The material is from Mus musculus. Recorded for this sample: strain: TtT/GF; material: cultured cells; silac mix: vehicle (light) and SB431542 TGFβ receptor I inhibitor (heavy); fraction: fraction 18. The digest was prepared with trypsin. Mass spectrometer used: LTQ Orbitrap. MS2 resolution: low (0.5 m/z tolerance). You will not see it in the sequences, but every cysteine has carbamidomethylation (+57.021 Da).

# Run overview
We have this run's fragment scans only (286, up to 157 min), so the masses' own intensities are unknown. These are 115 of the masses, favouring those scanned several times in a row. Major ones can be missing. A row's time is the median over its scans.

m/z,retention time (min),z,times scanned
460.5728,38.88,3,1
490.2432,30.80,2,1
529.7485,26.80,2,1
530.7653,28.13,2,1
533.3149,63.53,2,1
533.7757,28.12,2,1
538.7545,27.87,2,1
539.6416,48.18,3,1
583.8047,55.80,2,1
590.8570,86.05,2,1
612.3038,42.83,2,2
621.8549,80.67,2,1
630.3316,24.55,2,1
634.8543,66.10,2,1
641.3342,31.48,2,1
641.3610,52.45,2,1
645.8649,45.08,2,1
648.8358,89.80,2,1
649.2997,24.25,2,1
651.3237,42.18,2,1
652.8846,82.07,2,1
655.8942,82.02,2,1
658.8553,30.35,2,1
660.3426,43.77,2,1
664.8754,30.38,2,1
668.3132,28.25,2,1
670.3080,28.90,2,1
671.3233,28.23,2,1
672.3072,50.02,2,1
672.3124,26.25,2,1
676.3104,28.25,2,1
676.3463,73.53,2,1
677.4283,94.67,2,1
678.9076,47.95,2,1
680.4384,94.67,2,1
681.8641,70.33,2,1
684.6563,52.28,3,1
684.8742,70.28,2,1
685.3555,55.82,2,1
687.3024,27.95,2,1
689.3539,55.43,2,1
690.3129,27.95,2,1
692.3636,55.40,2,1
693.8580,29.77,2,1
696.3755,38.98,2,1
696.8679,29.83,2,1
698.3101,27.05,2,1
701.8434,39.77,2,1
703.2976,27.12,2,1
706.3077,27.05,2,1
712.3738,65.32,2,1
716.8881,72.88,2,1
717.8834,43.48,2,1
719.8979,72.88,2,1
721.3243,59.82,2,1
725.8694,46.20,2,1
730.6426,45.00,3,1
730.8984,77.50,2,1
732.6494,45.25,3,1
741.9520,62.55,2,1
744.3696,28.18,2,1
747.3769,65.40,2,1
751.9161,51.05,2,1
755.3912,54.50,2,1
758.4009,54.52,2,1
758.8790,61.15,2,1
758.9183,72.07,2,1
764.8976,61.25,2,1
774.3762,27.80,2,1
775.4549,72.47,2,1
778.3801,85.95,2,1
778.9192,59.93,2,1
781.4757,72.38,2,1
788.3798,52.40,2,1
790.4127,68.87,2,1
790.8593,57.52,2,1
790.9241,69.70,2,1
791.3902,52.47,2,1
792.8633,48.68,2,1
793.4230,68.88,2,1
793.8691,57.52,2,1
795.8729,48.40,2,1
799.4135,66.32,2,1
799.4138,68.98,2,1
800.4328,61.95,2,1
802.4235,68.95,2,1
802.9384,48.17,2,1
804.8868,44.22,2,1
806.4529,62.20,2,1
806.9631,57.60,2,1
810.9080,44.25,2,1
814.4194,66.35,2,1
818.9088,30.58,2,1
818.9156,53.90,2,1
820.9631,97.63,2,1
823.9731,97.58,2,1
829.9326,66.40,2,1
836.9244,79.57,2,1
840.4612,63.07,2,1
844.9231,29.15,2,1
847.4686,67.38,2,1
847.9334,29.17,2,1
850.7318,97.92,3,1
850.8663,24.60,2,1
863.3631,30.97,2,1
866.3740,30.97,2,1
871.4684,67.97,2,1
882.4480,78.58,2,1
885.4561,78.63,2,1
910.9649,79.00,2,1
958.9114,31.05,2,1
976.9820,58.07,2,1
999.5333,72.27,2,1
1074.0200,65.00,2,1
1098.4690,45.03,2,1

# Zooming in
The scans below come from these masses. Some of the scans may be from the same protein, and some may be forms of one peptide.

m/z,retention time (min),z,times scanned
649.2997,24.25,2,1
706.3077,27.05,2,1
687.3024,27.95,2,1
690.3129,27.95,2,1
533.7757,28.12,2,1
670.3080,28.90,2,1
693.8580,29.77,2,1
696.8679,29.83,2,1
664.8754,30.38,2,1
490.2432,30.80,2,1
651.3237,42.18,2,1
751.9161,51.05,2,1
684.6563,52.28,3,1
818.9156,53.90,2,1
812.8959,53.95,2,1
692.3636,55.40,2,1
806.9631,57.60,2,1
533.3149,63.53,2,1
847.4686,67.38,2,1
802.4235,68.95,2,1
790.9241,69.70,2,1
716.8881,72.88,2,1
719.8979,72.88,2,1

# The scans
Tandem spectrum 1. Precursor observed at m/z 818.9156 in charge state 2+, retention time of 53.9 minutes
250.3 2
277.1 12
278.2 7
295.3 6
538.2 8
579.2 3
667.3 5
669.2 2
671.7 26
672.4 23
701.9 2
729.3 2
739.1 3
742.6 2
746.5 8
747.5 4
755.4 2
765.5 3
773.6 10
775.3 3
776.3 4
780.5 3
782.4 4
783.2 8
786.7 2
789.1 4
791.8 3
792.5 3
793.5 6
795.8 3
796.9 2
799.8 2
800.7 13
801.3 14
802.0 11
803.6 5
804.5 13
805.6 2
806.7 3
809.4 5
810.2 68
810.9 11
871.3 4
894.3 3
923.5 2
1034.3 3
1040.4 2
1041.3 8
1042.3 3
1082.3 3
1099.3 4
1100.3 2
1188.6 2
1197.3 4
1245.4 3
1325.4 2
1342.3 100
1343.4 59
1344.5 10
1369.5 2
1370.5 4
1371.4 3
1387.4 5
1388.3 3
Ranking:
#1 CK(+6)PGFFNLESSNPK(+6) (99%)
From: Laminin subunit gamma-1 (Lamc1, P02468)
Annotated peaks:
- b2-H2O, 277.1
- y5, 538.2
- b5-NH3, 579.2
- y6, 667.3
- y12(2+), 671.7
- y7, 780.5
- prec-H2O(2+), 810.2
- prec-NH3(2+), 810.9
- y8, 894.3
- y9, 1041.3
- y9 13C, 1042.3
- b9-NH3, 1082.3
- b9, 1099.3
- b9 13C, 1100.3
- y12, 1342.3
- y12 13C, 1343.4
- b12-H2O, 1369.5
- b12-NH3, 1370.5
- b12-NH3 13C, 1371.4
- b12, 1387.4
- b12 13C, 1388.3

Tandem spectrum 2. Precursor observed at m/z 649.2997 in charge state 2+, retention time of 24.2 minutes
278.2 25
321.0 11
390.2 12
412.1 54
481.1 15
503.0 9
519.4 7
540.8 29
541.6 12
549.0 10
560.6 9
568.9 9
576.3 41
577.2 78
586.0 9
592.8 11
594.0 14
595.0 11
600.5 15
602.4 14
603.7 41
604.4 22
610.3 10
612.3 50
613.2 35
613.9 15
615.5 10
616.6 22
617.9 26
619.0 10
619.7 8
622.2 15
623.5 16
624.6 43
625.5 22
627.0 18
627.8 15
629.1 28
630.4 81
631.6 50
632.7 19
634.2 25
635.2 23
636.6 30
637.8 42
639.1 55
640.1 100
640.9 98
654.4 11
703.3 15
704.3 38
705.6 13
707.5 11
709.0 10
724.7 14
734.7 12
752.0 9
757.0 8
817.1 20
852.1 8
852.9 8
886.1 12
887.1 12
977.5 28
Ranking:
#1 CCCIYEK(+6)PR(+6) (99%)
From: E3 ubiquitin-protein ligase PPP1R11 (Ppp1r11, Q8K1L5)
Annotated peaks:
- y2, 278.2
- b2, 321.0
- y3, 412.1
- b3, 481.1
- b4, 594.0
- prec-H2O(2+), 640.1
- y5, 704.3
- b5, 757.0
- b6, 886.1
- y7, 977.5

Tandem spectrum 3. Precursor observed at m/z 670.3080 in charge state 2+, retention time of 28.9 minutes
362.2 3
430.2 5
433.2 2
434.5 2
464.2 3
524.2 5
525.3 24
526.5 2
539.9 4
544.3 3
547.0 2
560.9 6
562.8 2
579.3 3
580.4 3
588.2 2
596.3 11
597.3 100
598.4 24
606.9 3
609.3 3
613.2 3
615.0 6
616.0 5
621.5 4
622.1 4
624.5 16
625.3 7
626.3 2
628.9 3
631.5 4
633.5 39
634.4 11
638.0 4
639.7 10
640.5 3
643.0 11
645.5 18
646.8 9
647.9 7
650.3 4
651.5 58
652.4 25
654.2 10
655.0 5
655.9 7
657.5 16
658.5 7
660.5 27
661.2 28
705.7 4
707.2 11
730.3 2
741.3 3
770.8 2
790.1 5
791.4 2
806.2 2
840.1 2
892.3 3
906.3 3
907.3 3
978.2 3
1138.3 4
Ranking:
#1 NSCATVYNGYGK(+6) (99%)
From: Fibronectin type III domain-containing protein 3B (Fndc3b, Q6NWW9)
Annotated peaks:
- b3, 362.2
- y4, 430.2
- b4, 433.2
- y5, 544.3
- b6, 633.5
- b6 13C, 634.4
- prec-H2O(2+), 661.2
- y6, 707.2
- b8-H2O, 892.3

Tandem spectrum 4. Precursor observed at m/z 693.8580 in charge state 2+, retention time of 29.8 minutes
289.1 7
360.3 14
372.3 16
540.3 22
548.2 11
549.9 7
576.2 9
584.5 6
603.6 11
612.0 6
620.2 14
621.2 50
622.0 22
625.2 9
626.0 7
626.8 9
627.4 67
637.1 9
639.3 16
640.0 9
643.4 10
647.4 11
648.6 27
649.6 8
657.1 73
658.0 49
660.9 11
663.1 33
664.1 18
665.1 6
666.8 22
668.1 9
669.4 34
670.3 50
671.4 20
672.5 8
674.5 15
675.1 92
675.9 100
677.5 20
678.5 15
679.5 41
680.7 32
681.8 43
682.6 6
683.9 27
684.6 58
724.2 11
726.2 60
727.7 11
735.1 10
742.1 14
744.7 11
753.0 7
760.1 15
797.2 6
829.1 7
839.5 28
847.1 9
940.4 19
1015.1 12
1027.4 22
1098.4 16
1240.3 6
Ranking:
#1 CQASTIVSPAPGAK (99%)
From: Eukaryotic translation initiation factor 2D (Eif2d, Q61211)
Annotated peaks:
- b2, 289.1
- b3, 360.3
- y4, 372.3
- y6, 540.3
- b5, 548.2
- y12(2+), 549.9
- y7, 627.4
- b6-H2O, 643.4
- prec-H2O(2+), 684.6
- y8, 726.2
- b7, 760.1
- y9, 839.5
- y10, 940.4
- y11, 1027.4
- y12, 1098.4
- b13, 1240.3

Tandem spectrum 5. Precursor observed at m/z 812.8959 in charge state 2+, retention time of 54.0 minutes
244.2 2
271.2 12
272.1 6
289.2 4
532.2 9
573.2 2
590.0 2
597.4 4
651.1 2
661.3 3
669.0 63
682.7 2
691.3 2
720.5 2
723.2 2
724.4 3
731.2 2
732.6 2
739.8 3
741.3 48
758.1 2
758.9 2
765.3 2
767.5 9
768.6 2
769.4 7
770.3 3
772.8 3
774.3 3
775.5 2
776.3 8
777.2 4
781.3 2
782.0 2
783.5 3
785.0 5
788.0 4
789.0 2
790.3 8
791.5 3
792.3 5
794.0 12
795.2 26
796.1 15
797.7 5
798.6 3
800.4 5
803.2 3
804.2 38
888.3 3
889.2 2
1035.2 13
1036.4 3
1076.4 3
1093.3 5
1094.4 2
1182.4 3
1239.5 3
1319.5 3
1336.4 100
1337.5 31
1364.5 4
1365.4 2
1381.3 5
Ranking:
#1 CKPGFFNLESSNPK (99%)
From: Laminin subunit gamma-1 (Lamc1, P02468)
Annotated peaks:
- b2-H2O, 271.2
- y5, 532.2
- y12(2+), 669.0
- y13(2+), 732.6
- y7, 774.3
- y8, 888.3
- y8 13C, 889.2
- y9, 1035.2
- y9 13C, 1036.4
- b9-NH3, 1076.4
- b9, 1093.3
- b9 13C, 1094.4
- y10, 1182.4
- y11, 1239.5
- y12-NH3, 1319.5
- y12, 1336.4
- y12 13C, 1337.5
- b12-NH3, 1364.5
- b12-NH3 13C, 1365.4
- b12, 1381.3

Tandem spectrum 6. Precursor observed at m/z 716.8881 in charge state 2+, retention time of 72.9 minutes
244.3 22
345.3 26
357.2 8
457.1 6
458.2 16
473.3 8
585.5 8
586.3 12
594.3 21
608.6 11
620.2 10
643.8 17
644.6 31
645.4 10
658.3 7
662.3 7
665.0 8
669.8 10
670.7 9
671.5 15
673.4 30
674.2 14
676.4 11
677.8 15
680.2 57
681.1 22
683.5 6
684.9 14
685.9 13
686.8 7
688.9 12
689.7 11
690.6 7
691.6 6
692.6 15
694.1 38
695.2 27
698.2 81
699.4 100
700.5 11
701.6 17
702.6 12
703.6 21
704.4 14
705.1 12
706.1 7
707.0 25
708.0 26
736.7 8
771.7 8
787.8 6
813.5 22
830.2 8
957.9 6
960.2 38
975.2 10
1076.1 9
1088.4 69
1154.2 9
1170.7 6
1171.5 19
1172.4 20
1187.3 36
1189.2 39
Ranking:
#1 NMVQFNLQTLPK (99%)
From: Eukaryotic translation initiation factor 3 subunit D (Eif3d, O70194)
Annotated peaks:
- y2, 244.3
- b3, 345.3
- y3, 357.2
- y4, 458.2
- b4, 473.3
- y5, 586.3
- y10(2+), 594.3
- b5, 620.2
- y6, 699.4
- y6 13C, 700.5
- prec-H2O(2+), 708.0
- y7, 813.5
- b7-NH3, 830.2
- y8, 960.2
- b8, 975.2
- y9, 1088.4
- y10-NH3, 1170.7
- b10-H2O, 1171.5
- b10-NH3, 1172.4
- y10, 1187.3

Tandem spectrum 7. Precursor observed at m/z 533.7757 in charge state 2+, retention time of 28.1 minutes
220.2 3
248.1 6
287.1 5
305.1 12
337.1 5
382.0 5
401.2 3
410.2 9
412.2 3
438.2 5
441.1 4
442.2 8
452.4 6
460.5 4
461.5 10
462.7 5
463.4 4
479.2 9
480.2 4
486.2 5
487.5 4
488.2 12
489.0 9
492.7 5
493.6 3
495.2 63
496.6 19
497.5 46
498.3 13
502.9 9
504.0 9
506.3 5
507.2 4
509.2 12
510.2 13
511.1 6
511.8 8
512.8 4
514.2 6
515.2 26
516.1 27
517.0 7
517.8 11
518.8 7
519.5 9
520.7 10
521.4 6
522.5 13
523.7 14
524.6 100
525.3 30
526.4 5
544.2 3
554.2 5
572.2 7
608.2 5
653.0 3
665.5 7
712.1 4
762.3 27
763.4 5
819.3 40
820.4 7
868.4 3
Ranking:
#1 CSGPGLGTGVR(+6) (99%)
From: Filamin-C (Flnc, Q8VHX6)
Annotated peaks:
- b3-H2O, 287.1
- b3, 305.1
- y3, 337.1
- y9(2+), 410.2
- y4, 438.2
- b5-H2O, 441.1
- y5, 495.2
- prec-H2O(2+), 524.6
- b6-H2O, 554.2
- b6, 572.2
- y6, 608.2
- b8-H2O, 712.1
- y8, 762.3
- y8 13C, 763.4
- y9, 819.3
- y9 13C, 820.4
- b10-H2O, 868.4

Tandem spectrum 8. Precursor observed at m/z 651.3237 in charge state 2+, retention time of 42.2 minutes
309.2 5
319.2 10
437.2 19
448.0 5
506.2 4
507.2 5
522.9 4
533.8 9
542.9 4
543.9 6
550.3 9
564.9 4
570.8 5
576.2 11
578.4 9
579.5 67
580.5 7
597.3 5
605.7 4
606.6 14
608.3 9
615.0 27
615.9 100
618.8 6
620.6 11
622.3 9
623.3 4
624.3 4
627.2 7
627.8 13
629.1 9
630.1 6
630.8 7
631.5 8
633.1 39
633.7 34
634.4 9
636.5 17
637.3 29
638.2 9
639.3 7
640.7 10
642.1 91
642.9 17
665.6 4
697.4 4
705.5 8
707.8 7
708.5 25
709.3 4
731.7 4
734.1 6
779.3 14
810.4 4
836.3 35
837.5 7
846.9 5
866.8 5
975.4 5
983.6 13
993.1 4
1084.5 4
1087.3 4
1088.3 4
Ranking:
#1 CGTFGAASLQQR(+6) (99%)
From: Dynein axonemal assembly factor 10 (Dnaaf10, Q8BGF3)
Annotated peaks:
- y2, 309.2
- b3, 319.2
- y3, 437.2
- b4-H2O, 448.0
- y10-H2O(2+), 533.8
- y10(2+), 542.9
- y4, 550.3
- b6-H2O, 576.2
- y5, 637.3
- y5 13C, 638.2
- prec-H2O(2+), 642.1
- y6, 708.5
- y6 13C, 709.3
- b8-H2O, 734.1
- y7, 779.3
- y8, 836.3
- y8 13C, 837.5
- b10-H2O, 975.4
- y9, 983.6
- y10, 1084.5

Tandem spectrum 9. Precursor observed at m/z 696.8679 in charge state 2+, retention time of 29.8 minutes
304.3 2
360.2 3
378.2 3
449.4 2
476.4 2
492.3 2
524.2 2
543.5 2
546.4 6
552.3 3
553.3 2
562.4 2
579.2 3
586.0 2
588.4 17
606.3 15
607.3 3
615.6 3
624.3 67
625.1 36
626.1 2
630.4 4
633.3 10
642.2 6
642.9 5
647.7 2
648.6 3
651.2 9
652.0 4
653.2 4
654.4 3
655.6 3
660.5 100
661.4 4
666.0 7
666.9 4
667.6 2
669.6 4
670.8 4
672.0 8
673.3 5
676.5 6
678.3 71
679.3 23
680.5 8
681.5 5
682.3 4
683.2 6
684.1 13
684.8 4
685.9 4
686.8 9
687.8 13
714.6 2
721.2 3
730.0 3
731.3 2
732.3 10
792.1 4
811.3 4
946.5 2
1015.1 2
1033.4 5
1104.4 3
Against scan 4, the neutral mass is about 6.02 Da heavier. Moved by the same mass: scan 4's y4 to 378.2, y6 to 546.4, y7 to 633.3, y8 to 732.3, y10 to 946.5.
Ranking:
#1 CQASTIVSPAPGAK(+6) (60%)
From: Eukaryotic translation initiation factor 2D (Eif2d, Q61211), if the peptide is right
Annotated peaks:
- y4, 378.2
- y5, 449.4
- y6, 546.4
- y7, 633.3
- prec-H2O(2+), 687.8
- y8, 732.3
- y10, 946.5
- y11, 1033.4

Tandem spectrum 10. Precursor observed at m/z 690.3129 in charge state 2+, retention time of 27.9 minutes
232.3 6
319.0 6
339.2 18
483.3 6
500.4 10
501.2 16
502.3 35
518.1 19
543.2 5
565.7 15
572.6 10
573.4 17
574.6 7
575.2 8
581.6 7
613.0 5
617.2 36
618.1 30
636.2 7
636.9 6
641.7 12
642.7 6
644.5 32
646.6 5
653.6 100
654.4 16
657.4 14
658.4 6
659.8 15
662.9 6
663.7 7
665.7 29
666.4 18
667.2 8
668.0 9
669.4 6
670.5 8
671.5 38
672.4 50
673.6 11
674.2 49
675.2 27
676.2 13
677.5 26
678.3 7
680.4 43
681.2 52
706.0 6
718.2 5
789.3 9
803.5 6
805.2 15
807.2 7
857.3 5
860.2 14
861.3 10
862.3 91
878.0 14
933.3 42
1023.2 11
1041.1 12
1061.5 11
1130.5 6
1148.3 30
Ranking:
#1 CASQAGMTAYGTR(+6) (99%)
From: Calponin-3 (Cnn3, Q9DAW9)
Annotated peaks:
- b3, 319.0
- y3, 339.2
- b5-NH3, 501.2
- y4, 502.3
- b5, 518.1
- y5, 573.4
- y5 13C, 574.6
- b6, 575.2
- y6, 674.2
- y6 13C, 675.2
- prec-H2O(2+), 681.2
- b7, 706.0
- b8-H2O, 789.3
- y7, 805.2
- b8, 807.2
- b9-H2O, 860.2
- y8, 862.3
- y9, 933.3
- b10-H2O, 1023.2
- b10, 1041.1
- y10, 1061.5
- y11-H2O, 1130.5
- y11, 1148.3

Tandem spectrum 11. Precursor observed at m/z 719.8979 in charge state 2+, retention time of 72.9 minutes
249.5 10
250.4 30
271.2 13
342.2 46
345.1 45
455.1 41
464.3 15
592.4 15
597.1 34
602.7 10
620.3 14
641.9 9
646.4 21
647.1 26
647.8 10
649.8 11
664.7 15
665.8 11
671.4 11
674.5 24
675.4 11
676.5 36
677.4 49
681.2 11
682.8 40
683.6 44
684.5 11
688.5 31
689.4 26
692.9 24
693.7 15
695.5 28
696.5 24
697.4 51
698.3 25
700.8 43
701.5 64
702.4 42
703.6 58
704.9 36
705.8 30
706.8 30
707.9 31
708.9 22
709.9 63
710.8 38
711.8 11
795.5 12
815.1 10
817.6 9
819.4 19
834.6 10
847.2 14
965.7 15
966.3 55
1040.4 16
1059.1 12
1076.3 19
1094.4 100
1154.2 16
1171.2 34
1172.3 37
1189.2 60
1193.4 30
Against scan 6, this peptide measures about 6.02 Da heavier. The peaks in common include scan 6's b5. Shifted by that mass: that scan's y4 to 464.3, y7 to 819.4, y8 to 966.3, y9 to 1094.4, y10 to 1193.4.
Ranking:
#1 NMVQFNLQTLPK(+6) (99%)
From: Eukaryotic translation initiation factor 3 subunit D (Eif3d, O70194)
Annotated peaks:
- b3 or y3-H2O, 345.1
- b4-H2O, 455.1
- y4, 464.3
- y10(2+), 597.1
- b5, 620.3
- y7, 819.4
- b7, 847.2
- y8, 966.3
- b9, 1076.3
- y9, 1094.4
- b10, 1189.2
- y10, 1193.4

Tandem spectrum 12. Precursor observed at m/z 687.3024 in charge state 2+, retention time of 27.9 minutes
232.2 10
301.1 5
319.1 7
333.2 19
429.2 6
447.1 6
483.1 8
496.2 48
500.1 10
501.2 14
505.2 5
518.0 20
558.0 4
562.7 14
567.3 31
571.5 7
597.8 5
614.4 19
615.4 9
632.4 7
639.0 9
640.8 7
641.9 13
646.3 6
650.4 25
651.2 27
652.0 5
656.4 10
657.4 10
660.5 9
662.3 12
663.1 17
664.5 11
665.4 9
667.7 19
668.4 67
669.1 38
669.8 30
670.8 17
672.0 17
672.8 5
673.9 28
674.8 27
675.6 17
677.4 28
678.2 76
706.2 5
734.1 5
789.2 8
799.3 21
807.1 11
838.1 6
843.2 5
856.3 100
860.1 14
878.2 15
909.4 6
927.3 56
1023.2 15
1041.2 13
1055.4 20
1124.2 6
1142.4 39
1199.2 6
Relative to scan 10, this peptide measures about 6.02 Da lighter. Shared peaks include scan 10's b3, b5, b7, b8 and b10. Shifted by that mass: that scan's y3 to 333.2, y4 to 496.2, y5 to 567.3, y6 to 668.4, y7 to 799.3.
Ranking:
#1 CASQAGMTAYGTR (99%)
From: Calponin-3 (Cnn3, Q9DAW9)
Annotated peaks:
- b3-H2O, 301.1
- b3, 319.1
- y3, 333.2
- b4-H2O, 429.2
- b4, 447.1
- y4, 496.2
- b5-H2O, 500.1
- b5-NH3, 501.2
- b5, 518.0
- b6-NH3, 558.0
- y11-H2O(2+), 562.7
- y5, 567.3
- y6-NH3, 651.2
- y6, 668.4
- prec-H2O(2+), 678.2
- b7, 706.2
- b8-H2O, 789.2
- y7, 799.3
- b8, 807.1
- y8, 856.3
- b9, 878.2
- y9-H2O, 909.4
- y9, 927.3
- b10-H2O, 1023.2
- b10, 1041.2
- y10, 1055.4
- y11, 1142.4

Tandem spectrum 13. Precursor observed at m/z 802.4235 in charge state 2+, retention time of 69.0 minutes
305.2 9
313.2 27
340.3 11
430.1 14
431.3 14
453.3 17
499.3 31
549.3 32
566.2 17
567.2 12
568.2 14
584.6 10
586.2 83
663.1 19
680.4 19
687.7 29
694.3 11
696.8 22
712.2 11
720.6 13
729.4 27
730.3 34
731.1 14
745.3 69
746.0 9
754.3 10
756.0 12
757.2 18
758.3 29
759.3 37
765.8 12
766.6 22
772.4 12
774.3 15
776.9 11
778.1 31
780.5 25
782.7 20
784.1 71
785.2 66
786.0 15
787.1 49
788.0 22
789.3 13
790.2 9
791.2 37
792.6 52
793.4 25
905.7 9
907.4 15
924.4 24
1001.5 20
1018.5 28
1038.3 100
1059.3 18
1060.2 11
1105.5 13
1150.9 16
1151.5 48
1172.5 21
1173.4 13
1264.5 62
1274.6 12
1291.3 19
Ranking:
#1 NPQLLNQPISWCK(+6) (99%)
From: DNA polymerase alpha catalytic subunit (Pola1, P33609)
Annotated peaks:
- y2, 313.2
- y3, 499.3
- b5-NH3, 549.3
- b5, 566.2
- y4, 586.2
- b6, 680.4
- y11(2+), 696.8
- y12(2+), 745.3
- prec-H2O(2+), 793.4
- y7-NH3, 907.4
- y7, 924.4
- b9-NH3, 1001.5
- b9, 1018.5
- y8, 1038.3
- b10, 1105.5
- y9, 1151.5
- y10, 1264.5
- b11-NH3, 1274.6

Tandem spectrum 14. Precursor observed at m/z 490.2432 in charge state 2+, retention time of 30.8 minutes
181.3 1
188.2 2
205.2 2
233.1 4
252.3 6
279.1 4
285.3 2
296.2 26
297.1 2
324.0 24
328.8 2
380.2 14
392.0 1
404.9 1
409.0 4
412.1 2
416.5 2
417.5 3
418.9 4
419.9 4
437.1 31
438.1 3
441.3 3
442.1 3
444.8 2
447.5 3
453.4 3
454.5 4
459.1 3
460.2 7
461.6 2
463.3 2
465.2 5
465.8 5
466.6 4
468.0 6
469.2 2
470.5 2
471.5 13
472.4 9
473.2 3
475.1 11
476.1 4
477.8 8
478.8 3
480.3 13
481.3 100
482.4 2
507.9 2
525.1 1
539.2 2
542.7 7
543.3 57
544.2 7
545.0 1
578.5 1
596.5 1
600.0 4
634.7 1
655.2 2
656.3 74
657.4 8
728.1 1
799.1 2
Ranking:
#1 CYIYQAR(+6) (75%)
#2 CYLYQAR(+6) (25%)
Mass alone cannot separate the I and L versions.
From: Myoferlin (Myof, Q69ZN7) (or a close relative)
Annotated peaks under the best match:
- y2, 252.3
- a2, 296.2
- b2, 324.0
- y3, 380.2
- b3, 437.1
- b3 13C, 438.1
- prec-H2O(2+), 481.3
- y4, 543.3
- y4 13C, 544.2
- y5, 656.3
- y5 13C, 657.4

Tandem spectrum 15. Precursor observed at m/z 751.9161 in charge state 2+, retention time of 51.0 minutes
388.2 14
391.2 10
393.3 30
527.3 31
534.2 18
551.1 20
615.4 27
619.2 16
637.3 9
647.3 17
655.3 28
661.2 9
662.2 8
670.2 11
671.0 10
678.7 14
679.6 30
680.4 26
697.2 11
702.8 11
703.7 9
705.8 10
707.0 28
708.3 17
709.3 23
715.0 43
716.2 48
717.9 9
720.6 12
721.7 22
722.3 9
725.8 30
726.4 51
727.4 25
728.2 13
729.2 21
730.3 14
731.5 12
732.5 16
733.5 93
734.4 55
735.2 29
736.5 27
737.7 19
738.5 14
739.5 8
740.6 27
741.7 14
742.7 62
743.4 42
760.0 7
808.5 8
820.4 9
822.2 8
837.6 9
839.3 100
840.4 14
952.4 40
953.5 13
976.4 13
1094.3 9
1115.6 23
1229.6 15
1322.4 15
Ranking:
#1 CLNYILAQK(+6)PDR(+6) (99%)
From: Tumor necrosis factor receptor type 1-associated DEATH domain protein (Tradd, Q3U0V2)
Annotated peaks:
- b3, 388.2
- y3, 393.3
- y4, 527.3
- b4-NH3, 534.2
- b4, 551.1
- y10(2+), 615.4
- y5-H2O, 637.3
- b5-NH3, 647.3
- y5, 655.3
- y6, 726.4
- y6 13C, 727.4
- prec-H2O(2+), 742.7
- y7, 839.3
- y7 13C, 840.4
- y8, 952.4
- y8 13C, 953.5
- b8, 976.4
- y9, 1115.6
- y10, 1229.6

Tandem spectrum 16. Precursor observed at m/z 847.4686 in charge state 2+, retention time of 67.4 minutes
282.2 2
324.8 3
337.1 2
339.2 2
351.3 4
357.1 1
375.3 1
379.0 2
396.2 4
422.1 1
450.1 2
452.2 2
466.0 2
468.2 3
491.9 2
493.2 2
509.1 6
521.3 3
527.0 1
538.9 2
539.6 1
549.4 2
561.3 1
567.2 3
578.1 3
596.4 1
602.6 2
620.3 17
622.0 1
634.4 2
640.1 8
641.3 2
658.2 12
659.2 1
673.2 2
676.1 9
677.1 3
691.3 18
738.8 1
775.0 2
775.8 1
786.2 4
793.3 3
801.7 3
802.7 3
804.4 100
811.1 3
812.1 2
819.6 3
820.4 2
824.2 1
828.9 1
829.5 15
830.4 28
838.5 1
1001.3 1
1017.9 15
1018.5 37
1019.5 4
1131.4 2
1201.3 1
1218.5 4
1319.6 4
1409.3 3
Ranking:
#1 CTLTSIPQTQALLNK(+6) (80%)
From: SEC24 homolog B, COPII coat complex component (Sec24b, Q80ZX0), if the peptide is right
Annotated peaks:
- b6-H2O, 658.2
- b6-H2O 13C, 659.2
- b6, 676.1
- b6 13C, 677.1
- y7, 793.3
- y9, 1018.5
- y9 13C, 1019.5
- y10, 1131.4
- y11, 1218.5
- y12, 1319.6

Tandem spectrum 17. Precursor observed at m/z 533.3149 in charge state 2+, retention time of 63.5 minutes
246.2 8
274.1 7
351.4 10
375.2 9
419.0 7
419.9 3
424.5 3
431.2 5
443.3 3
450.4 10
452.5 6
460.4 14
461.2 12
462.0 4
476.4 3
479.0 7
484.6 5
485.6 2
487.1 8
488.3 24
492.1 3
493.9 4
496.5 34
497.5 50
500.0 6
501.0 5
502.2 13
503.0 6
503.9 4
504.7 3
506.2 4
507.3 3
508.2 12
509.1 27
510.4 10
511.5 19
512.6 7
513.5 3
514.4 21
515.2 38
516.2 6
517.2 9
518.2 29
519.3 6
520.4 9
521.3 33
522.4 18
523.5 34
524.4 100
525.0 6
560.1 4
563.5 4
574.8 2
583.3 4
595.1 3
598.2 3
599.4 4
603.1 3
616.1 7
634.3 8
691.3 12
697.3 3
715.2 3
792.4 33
Ranking:
#1 CLTGLAVGLR(+6) (99%)
From: Cytoskeleton-associated protein 5 (Ckap5, A2AGT5)
Annotated peaks:
- a2, 246.2
- b2, 274.1
- y3, 351.4
- b3, 375.2
- y4, 450.4
- y5, 521.3
- prec-H2O(2+), 524.4
- b6-H2O, 598.2
- y7, 691.3
- b7-H2O, 697.3
- y8, 792.4

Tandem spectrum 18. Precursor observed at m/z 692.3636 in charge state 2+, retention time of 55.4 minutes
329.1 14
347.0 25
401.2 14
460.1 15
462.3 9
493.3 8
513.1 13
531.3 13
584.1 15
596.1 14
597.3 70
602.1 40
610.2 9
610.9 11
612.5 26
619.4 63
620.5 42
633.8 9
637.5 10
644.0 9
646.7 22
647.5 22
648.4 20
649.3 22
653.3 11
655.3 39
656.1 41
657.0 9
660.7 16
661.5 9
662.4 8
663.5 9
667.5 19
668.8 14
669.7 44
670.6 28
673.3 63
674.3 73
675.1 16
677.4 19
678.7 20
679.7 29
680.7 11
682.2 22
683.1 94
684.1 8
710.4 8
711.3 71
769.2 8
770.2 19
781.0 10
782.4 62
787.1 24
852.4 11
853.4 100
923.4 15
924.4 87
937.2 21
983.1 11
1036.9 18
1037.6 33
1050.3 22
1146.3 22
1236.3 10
Ranking:
#1 CSVLAAANPVYGR(+6) (99%)
From: DNA replication licensing factor MCM3 (Mcm3, P25206)
Annotated peaks:
- b3-H2O, 329.1
- b3, 347.0
- y3, 401.2
- b4, 460.1
- b5-H2O, 513.1
- b5, 531.3
- b6-H2O, 584.1
- y5, 597.3
- b6, 602.1
- y12(2+), 612.5
- b7-H2O, 655.3
- b7, 673.3
- prec-H2O(2+), 683.1
- y6, 711.3
- b8-H2O, 769.2
- b8-NH3, 770.2
- y7, 782.4
- y8, 853.4
- y9, 924.4
- y10, 1037.6

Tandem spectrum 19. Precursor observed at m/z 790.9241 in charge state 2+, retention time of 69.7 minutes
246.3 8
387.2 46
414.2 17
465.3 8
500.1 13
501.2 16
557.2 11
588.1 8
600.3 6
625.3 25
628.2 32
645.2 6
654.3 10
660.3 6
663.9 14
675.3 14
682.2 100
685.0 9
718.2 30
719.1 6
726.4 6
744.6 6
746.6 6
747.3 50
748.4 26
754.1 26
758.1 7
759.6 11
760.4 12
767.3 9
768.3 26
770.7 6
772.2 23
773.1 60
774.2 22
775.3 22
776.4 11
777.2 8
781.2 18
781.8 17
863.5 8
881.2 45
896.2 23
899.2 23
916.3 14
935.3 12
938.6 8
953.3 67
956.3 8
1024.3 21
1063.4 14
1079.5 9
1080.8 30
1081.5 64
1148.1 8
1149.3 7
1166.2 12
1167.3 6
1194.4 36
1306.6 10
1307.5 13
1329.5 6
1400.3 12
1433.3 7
Ranking:
#1 CLLLGAGTLGCNVAR(+6) (99%)
From: Ubiquitin-like modifier-activating enzyme ATG7 (Atg7, Q9D906)
Annotated peaks:
- b3, 387.2
- y4, 465.3
- b4, 500.1
- b5, 557.2
- a6, 600.3
- y5, 625.3
- b6, 628.2
- y13-H2O(2+), 645.2
- y13(2+), 654.3
- y6, 682.2
- b7, 685.0
- b8-H2O, 768.3
- prec-H2O(2+), 781.8
- y8, 896.2
- b9, 899.2
- y9-H2O, 935.3
- b10-H2O, 938.6
- y9, 953.3
- b10, 956.3
- y10, 1024.3
- y11-H2O, 1063.4
- y11, 1081.5
- y12, 1194.4
- y13, 1307.5
- b13, 1329.5

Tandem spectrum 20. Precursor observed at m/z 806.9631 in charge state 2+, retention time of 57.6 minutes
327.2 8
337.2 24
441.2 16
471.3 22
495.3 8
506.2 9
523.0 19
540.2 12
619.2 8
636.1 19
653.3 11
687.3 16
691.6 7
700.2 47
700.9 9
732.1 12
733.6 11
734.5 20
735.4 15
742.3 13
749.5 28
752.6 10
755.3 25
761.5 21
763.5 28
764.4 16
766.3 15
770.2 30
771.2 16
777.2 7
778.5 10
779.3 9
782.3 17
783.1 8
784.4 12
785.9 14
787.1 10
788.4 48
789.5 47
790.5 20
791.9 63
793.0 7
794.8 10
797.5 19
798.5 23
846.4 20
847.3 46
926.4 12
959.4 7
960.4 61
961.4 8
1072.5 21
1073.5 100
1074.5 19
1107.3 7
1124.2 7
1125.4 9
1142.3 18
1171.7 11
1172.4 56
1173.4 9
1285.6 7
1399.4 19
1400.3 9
Ranking:
#1 NVNLVLLCSEK(+6)PSK(+6) (99%)
From: Zinc finger RNA-binding protein (Zfr, O88532)
Annotated peaks:
- y3, 337.2
- b4, 441.2
- y4, 471.3
- b5-NH3, 523.0
- b5, 540.2
- b6-NH3, 636.1
- b6, 653.3
- y6, 687.3
- y12(2+), 700.2
- b7, 766.3
- y7, 847.3
- b8, 926.4
- y8, 960.4
- y8 13C, 961.4
- y9, 1073.5
- y9 13C, 1074.5
- b10-H2O, 1124.2
- b10-NH3, 1125.4
- b10, 1142.3
- y10, 1172.4
- y10 13C, 1173.4
- y11, 1285.6

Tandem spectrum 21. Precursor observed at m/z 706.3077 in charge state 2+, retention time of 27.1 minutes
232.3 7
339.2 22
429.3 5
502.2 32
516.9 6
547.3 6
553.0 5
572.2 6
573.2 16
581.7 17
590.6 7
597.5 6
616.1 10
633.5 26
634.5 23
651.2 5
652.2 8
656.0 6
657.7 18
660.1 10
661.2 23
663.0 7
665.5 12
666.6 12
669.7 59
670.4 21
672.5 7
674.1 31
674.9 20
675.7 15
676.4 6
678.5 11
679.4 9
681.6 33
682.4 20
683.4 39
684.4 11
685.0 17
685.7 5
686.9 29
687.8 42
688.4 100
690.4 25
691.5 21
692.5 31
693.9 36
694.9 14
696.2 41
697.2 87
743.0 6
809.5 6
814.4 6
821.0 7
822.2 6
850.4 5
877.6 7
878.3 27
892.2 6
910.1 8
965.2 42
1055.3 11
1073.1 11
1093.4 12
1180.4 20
Ranking:
#1 CASQSGM(ox)TAYGTR(+6) (99%)
From: Calponin-2 (Cnn2, Q08093)
Annotated peaks:
- y3, 339.2
- y4, 502.2
- b5-NH3, 516.9
- y10(2+), 547.3
- y5, 573.2
- y11(2+), 590.6
- y6, 674.1
- prec-H2O(2+), 697.2
- y8, 878.3
- b9-H2O, 892.2
- b9, 910.1
- y9, 965.2
- b10-H2O, 1055.3
- b10, 1073.1
- y10, 1093.4
- y11, 1180.4

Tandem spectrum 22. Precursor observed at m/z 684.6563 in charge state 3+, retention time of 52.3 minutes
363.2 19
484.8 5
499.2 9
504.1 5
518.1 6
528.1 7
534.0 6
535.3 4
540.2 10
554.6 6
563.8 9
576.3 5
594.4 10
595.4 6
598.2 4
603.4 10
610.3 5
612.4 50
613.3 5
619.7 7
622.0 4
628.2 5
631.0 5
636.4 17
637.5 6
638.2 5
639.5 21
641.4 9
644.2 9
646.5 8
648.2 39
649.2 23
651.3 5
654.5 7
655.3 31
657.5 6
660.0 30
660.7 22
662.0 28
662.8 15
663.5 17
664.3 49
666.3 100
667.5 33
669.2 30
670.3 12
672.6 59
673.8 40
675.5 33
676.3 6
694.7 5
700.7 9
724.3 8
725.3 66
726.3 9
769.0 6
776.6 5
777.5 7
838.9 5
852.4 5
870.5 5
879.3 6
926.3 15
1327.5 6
Ranking:
#1 CK(+6)PGYWGLSASNPEGCTR(+6) (90%)
From: Laminin subunit alpha-5 (Lama5, Q61001)
Annotated peaks:
- y6(2+), 363.2
- b8(2+), 484.8
- y4, 499.2
- b10(2+), 563.8
- y5-H2O, 610.3
- b5, 612.4
- b5 13C, 613.3
- y5, 628.2
- b12-H2O(2+), 655.3
- b12(2+), 664.3
- y6, 725.3
- y6 13C, 726.3
- b14(2+), 777.5
- y8, 926.3
- b12, 1327.5

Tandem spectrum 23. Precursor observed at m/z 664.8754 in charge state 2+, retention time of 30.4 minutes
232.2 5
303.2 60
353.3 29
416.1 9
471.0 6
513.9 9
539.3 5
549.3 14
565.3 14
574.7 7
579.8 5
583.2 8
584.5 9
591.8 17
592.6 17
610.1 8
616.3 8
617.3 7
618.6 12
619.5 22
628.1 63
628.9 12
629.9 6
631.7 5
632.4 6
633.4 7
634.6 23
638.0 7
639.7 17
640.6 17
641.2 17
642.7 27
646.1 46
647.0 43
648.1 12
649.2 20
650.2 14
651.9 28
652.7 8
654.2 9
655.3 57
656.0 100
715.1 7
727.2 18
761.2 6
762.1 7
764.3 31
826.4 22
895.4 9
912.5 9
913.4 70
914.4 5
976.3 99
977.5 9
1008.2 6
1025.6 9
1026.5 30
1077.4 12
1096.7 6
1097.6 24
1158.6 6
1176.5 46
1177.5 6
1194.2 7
Ranking:
#1 CAALSVR(+6)PDTVK(+6) (99%)
From: Tyrosine-protein phosphatase non-receptor type 23 (Ptpn23, Q6PB44)
Annotated peaks:
- b3, 303.2
- b4, 416.1
- y9(2+), 513.9
- b10(2+), 539.3
- y10(2+), 549.3
- y5, 565.3
- prec-H2O(2+), 656.0
- y6, 727.2
- b7, 764.3
- y7, 826.4
- y8-H2O, 895.4
- y8, 913.4
- y8 13C, 914.4
- b9, 976.3
- y9, 1026.5
- b10, 1077.4
- y10, 1097.6
- b11-H2O, 1158.6
- b11, 1176.5
- b11 13C, 1177.5

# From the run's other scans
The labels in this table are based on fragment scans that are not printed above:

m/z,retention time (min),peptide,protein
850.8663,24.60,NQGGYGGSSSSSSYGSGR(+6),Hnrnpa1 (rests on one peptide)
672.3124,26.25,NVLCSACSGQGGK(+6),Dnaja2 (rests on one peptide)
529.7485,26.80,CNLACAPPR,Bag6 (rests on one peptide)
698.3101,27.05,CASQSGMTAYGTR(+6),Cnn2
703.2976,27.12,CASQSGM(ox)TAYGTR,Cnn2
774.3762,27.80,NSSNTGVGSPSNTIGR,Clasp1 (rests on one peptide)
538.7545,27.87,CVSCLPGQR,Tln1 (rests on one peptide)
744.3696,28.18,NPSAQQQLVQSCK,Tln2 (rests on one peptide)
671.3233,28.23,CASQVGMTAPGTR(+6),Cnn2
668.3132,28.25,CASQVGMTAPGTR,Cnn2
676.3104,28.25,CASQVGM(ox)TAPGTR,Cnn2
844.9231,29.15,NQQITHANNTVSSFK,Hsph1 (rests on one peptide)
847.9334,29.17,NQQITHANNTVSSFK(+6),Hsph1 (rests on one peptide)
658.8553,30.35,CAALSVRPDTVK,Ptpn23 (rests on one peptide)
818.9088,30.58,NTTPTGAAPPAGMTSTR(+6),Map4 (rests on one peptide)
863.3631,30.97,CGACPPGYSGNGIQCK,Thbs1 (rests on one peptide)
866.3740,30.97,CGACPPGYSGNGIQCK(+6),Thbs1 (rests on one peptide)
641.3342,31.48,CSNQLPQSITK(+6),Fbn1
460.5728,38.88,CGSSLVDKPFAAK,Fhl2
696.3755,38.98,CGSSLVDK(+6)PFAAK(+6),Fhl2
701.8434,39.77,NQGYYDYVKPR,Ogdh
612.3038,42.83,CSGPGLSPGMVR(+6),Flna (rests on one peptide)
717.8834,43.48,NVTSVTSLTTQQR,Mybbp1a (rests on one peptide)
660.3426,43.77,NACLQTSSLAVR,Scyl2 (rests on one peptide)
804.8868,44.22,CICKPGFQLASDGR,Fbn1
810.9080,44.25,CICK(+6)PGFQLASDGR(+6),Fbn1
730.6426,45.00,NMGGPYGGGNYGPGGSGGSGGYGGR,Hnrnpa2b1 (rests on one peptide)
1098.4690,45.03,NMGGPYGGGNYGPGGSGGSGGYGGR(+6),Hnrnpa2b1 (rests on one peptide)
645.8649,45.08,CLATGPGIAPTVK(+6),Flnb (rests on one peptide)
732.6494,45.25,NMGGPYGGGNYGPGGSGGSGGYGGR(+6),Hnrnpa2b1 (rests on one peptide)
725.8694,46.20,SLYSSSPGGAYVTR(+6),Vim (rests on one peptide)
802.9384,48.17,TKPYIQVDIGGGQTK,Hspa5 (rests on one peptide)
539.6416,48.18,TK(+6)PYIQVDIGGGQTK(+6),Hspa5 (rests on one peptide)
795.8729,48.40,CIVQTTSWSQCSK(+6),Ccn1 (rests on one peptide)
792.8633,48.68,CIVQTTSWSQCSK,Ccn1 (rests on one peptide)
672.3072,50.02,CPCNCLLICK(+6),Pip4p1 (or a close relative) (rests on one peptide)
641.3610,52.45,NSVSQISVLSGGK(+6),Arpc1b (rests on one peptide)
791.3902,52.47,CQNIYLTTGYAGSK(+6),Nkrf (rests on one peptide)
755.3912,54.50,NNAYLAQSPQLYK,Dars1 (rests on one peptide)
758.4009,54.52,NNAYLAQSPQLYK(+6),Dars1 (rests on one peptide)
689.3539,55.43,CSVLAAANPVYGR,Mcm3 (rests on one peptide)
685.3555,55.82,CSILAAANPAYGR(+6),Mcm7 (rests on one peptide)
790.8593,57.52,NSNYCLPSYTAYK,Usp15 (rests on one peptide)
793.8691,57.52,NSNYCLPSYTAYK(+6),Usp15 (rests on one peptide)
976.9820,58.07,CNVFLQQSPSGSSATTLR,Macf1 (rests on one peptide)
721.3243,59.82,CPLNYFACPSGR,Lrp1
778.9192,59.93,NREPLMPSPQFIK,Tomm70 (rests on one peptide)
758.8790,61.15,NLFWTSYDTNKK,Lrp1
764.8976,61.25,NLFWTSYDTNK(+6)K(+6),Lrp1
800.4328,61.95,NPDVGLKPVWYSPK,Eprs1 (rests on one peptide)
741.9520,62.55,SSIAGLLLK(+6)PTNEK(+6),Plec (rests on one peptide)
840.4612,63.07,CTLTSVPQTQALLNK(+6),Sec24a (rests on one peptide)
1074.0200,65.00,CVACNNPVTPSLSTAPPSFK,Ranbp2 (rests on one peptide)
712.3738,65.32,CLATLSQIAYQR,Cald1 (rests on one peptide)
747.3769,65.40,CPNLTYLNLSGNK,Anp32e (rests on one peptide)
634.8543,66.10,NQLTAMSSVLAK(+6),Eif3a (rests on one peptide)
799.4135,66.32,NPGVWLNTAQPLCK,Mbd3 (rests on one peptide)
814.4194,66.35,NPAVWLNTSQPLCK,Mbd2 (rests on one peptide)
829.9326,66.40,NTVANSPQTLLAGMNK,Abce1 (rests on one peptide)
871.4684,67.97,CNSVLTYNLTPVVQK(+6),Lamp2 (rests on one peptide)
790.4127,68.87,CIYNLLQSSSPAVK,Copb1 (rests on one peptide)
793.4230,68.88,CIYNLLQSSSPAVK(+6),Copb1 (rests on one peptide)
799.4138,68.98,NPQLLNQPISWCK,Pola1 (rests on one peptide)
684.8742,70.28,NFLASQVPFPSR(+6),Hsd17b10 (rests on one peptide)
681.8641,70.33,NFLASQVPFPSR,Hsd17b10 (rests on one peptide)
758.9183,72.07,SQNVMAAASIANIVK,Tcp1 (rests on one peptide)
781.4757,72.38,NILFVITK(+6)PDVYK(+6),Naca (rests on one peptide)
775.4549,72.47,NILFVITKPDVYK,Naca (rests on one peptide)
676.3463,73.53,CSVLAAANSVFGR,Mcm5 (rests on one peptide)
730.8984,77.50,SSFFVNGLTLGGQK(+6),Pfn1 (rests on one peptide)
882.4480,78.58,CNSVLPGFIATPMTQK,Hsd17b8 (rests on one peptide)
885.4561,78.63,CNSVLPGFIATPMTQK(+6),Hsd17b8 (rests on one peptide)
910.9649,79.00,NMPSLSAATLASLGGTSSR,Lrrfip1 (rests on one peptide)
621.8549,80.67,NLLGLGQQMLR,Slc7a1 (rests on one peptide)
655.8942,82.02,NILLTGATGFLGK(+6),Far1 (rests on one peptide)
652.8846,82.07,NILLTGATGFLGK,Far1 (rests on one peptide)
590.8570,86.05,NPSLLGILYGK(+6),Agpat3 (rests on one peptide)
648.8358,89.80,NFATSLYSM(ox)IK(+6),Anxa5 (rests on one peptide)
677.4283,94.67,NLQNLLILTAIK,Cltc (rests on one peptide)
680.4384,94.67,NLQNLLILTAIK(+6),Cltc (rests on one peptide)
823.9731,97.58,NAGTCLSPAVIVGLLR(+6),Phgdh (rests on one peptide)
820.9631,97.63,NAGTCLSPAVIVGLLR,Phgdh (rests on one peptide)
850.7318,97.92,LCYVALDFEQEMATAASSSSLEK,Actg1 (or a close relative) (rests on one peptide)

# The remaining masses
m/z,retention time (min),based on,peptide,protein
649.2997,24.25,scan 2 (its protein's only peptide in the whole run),CCCIYEK(+6)PR(+6),Ppp1r11 (rests on one peptide)
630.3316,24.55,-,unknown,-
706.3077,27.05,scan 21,CASQSGM(ox)TAYGTR(+6),Cnn2
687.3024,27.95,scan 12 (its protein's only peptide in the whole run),CASQAGMTAYGTR,Cnn3 (rests on one peptide)
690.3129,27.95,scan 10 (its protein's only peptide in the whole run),CASQAGMTAYGTR(+6),Cnn3 (rests on one peptide)
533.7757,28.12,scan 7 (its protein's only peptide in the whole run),CSGPGLGTGVR(+6),Flnc (rests on one peptide)
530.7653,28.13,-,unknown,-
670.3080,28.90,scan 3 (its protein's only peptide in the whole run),NSCATVYNGYGK(+6),Fndc3b (rests on one peptide)
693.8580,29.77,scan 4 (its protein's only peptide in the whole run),CQASTIVSPAPGAK,Eif2d (rests on one peptide)
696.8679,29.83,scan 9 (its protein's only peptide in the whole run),CQASTIVSPAPGAK(+6) (uncertain),"Eif2d, if the peptide is right (rests on one peptide)"
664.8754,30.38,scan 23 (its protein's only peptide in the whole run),CAALSVR(+6)PDTVK(+6),Ptpn23 (rests on one peptide)
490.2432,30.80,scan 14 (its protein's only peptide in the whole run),CYIYQAR(+6) (I or L uncertain),Myof (or a close relative) (rests on one peptide)
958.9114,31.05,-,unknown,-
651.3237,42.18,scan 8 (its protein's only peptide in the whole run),CGTFGAASLQQR(+6),Dnaaf10 (rests on one peptide)
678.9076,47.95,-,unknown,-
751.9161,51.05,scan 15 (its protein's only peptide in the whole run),CLNYILAQK(+6)PDR(+6),Tradd (rests on one peptide)
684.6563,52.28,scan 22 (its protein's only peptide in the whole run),CK(+6)PGYWGLSASNPEGCTR(+6),Lama5 (rests on one peptide)
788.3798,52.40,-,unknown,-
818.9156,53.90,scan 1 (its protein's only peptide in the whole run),CK(+6)PGFFNLESSNPK(+6),Lamc1 (rests on one peptide)
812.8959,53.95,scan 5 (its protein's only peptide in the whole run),CKPGFFNLESSNPK,Lamc1 (rests on one peptide)
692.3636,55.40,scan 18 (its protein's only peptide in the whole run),CSVLAAANPVYGR(+6),Mcm3 (rests on one peptide)
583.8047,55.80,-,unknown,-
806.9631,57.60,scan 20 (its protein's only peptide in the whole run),NVNLVLLCSEK(+6)PSK(+6),Zfr (rests on one peptide)
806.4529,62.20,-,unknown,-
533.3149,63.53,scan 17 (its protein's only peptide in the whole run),CLTGLAVGLR(+6),Ckap5 (rests on one peptide)
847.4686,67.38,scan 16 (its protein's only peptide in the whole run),CTLTSIPQTQALLNK(+6) (uncertain),"Sec24b, if the peptide is right (rests on one peptide)"
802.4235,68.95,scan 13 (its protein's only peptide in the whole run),NPQLLNQPISWCK(+6),Pola1 (rests on one peptide)
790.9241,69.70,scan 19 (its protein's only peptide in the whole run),CLLLGAGTLGCNVAR(+6),Atg7 (rests on one peptide)
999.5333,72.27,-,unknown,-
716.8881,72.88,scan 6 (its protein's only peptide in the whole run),NMVQFNLQTLPK,Eif3d (rests on one peptide)
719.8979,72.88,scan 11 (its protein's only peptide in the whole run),NMVQFNLQTLPK(+6),Eif3d (rests on one peptide)
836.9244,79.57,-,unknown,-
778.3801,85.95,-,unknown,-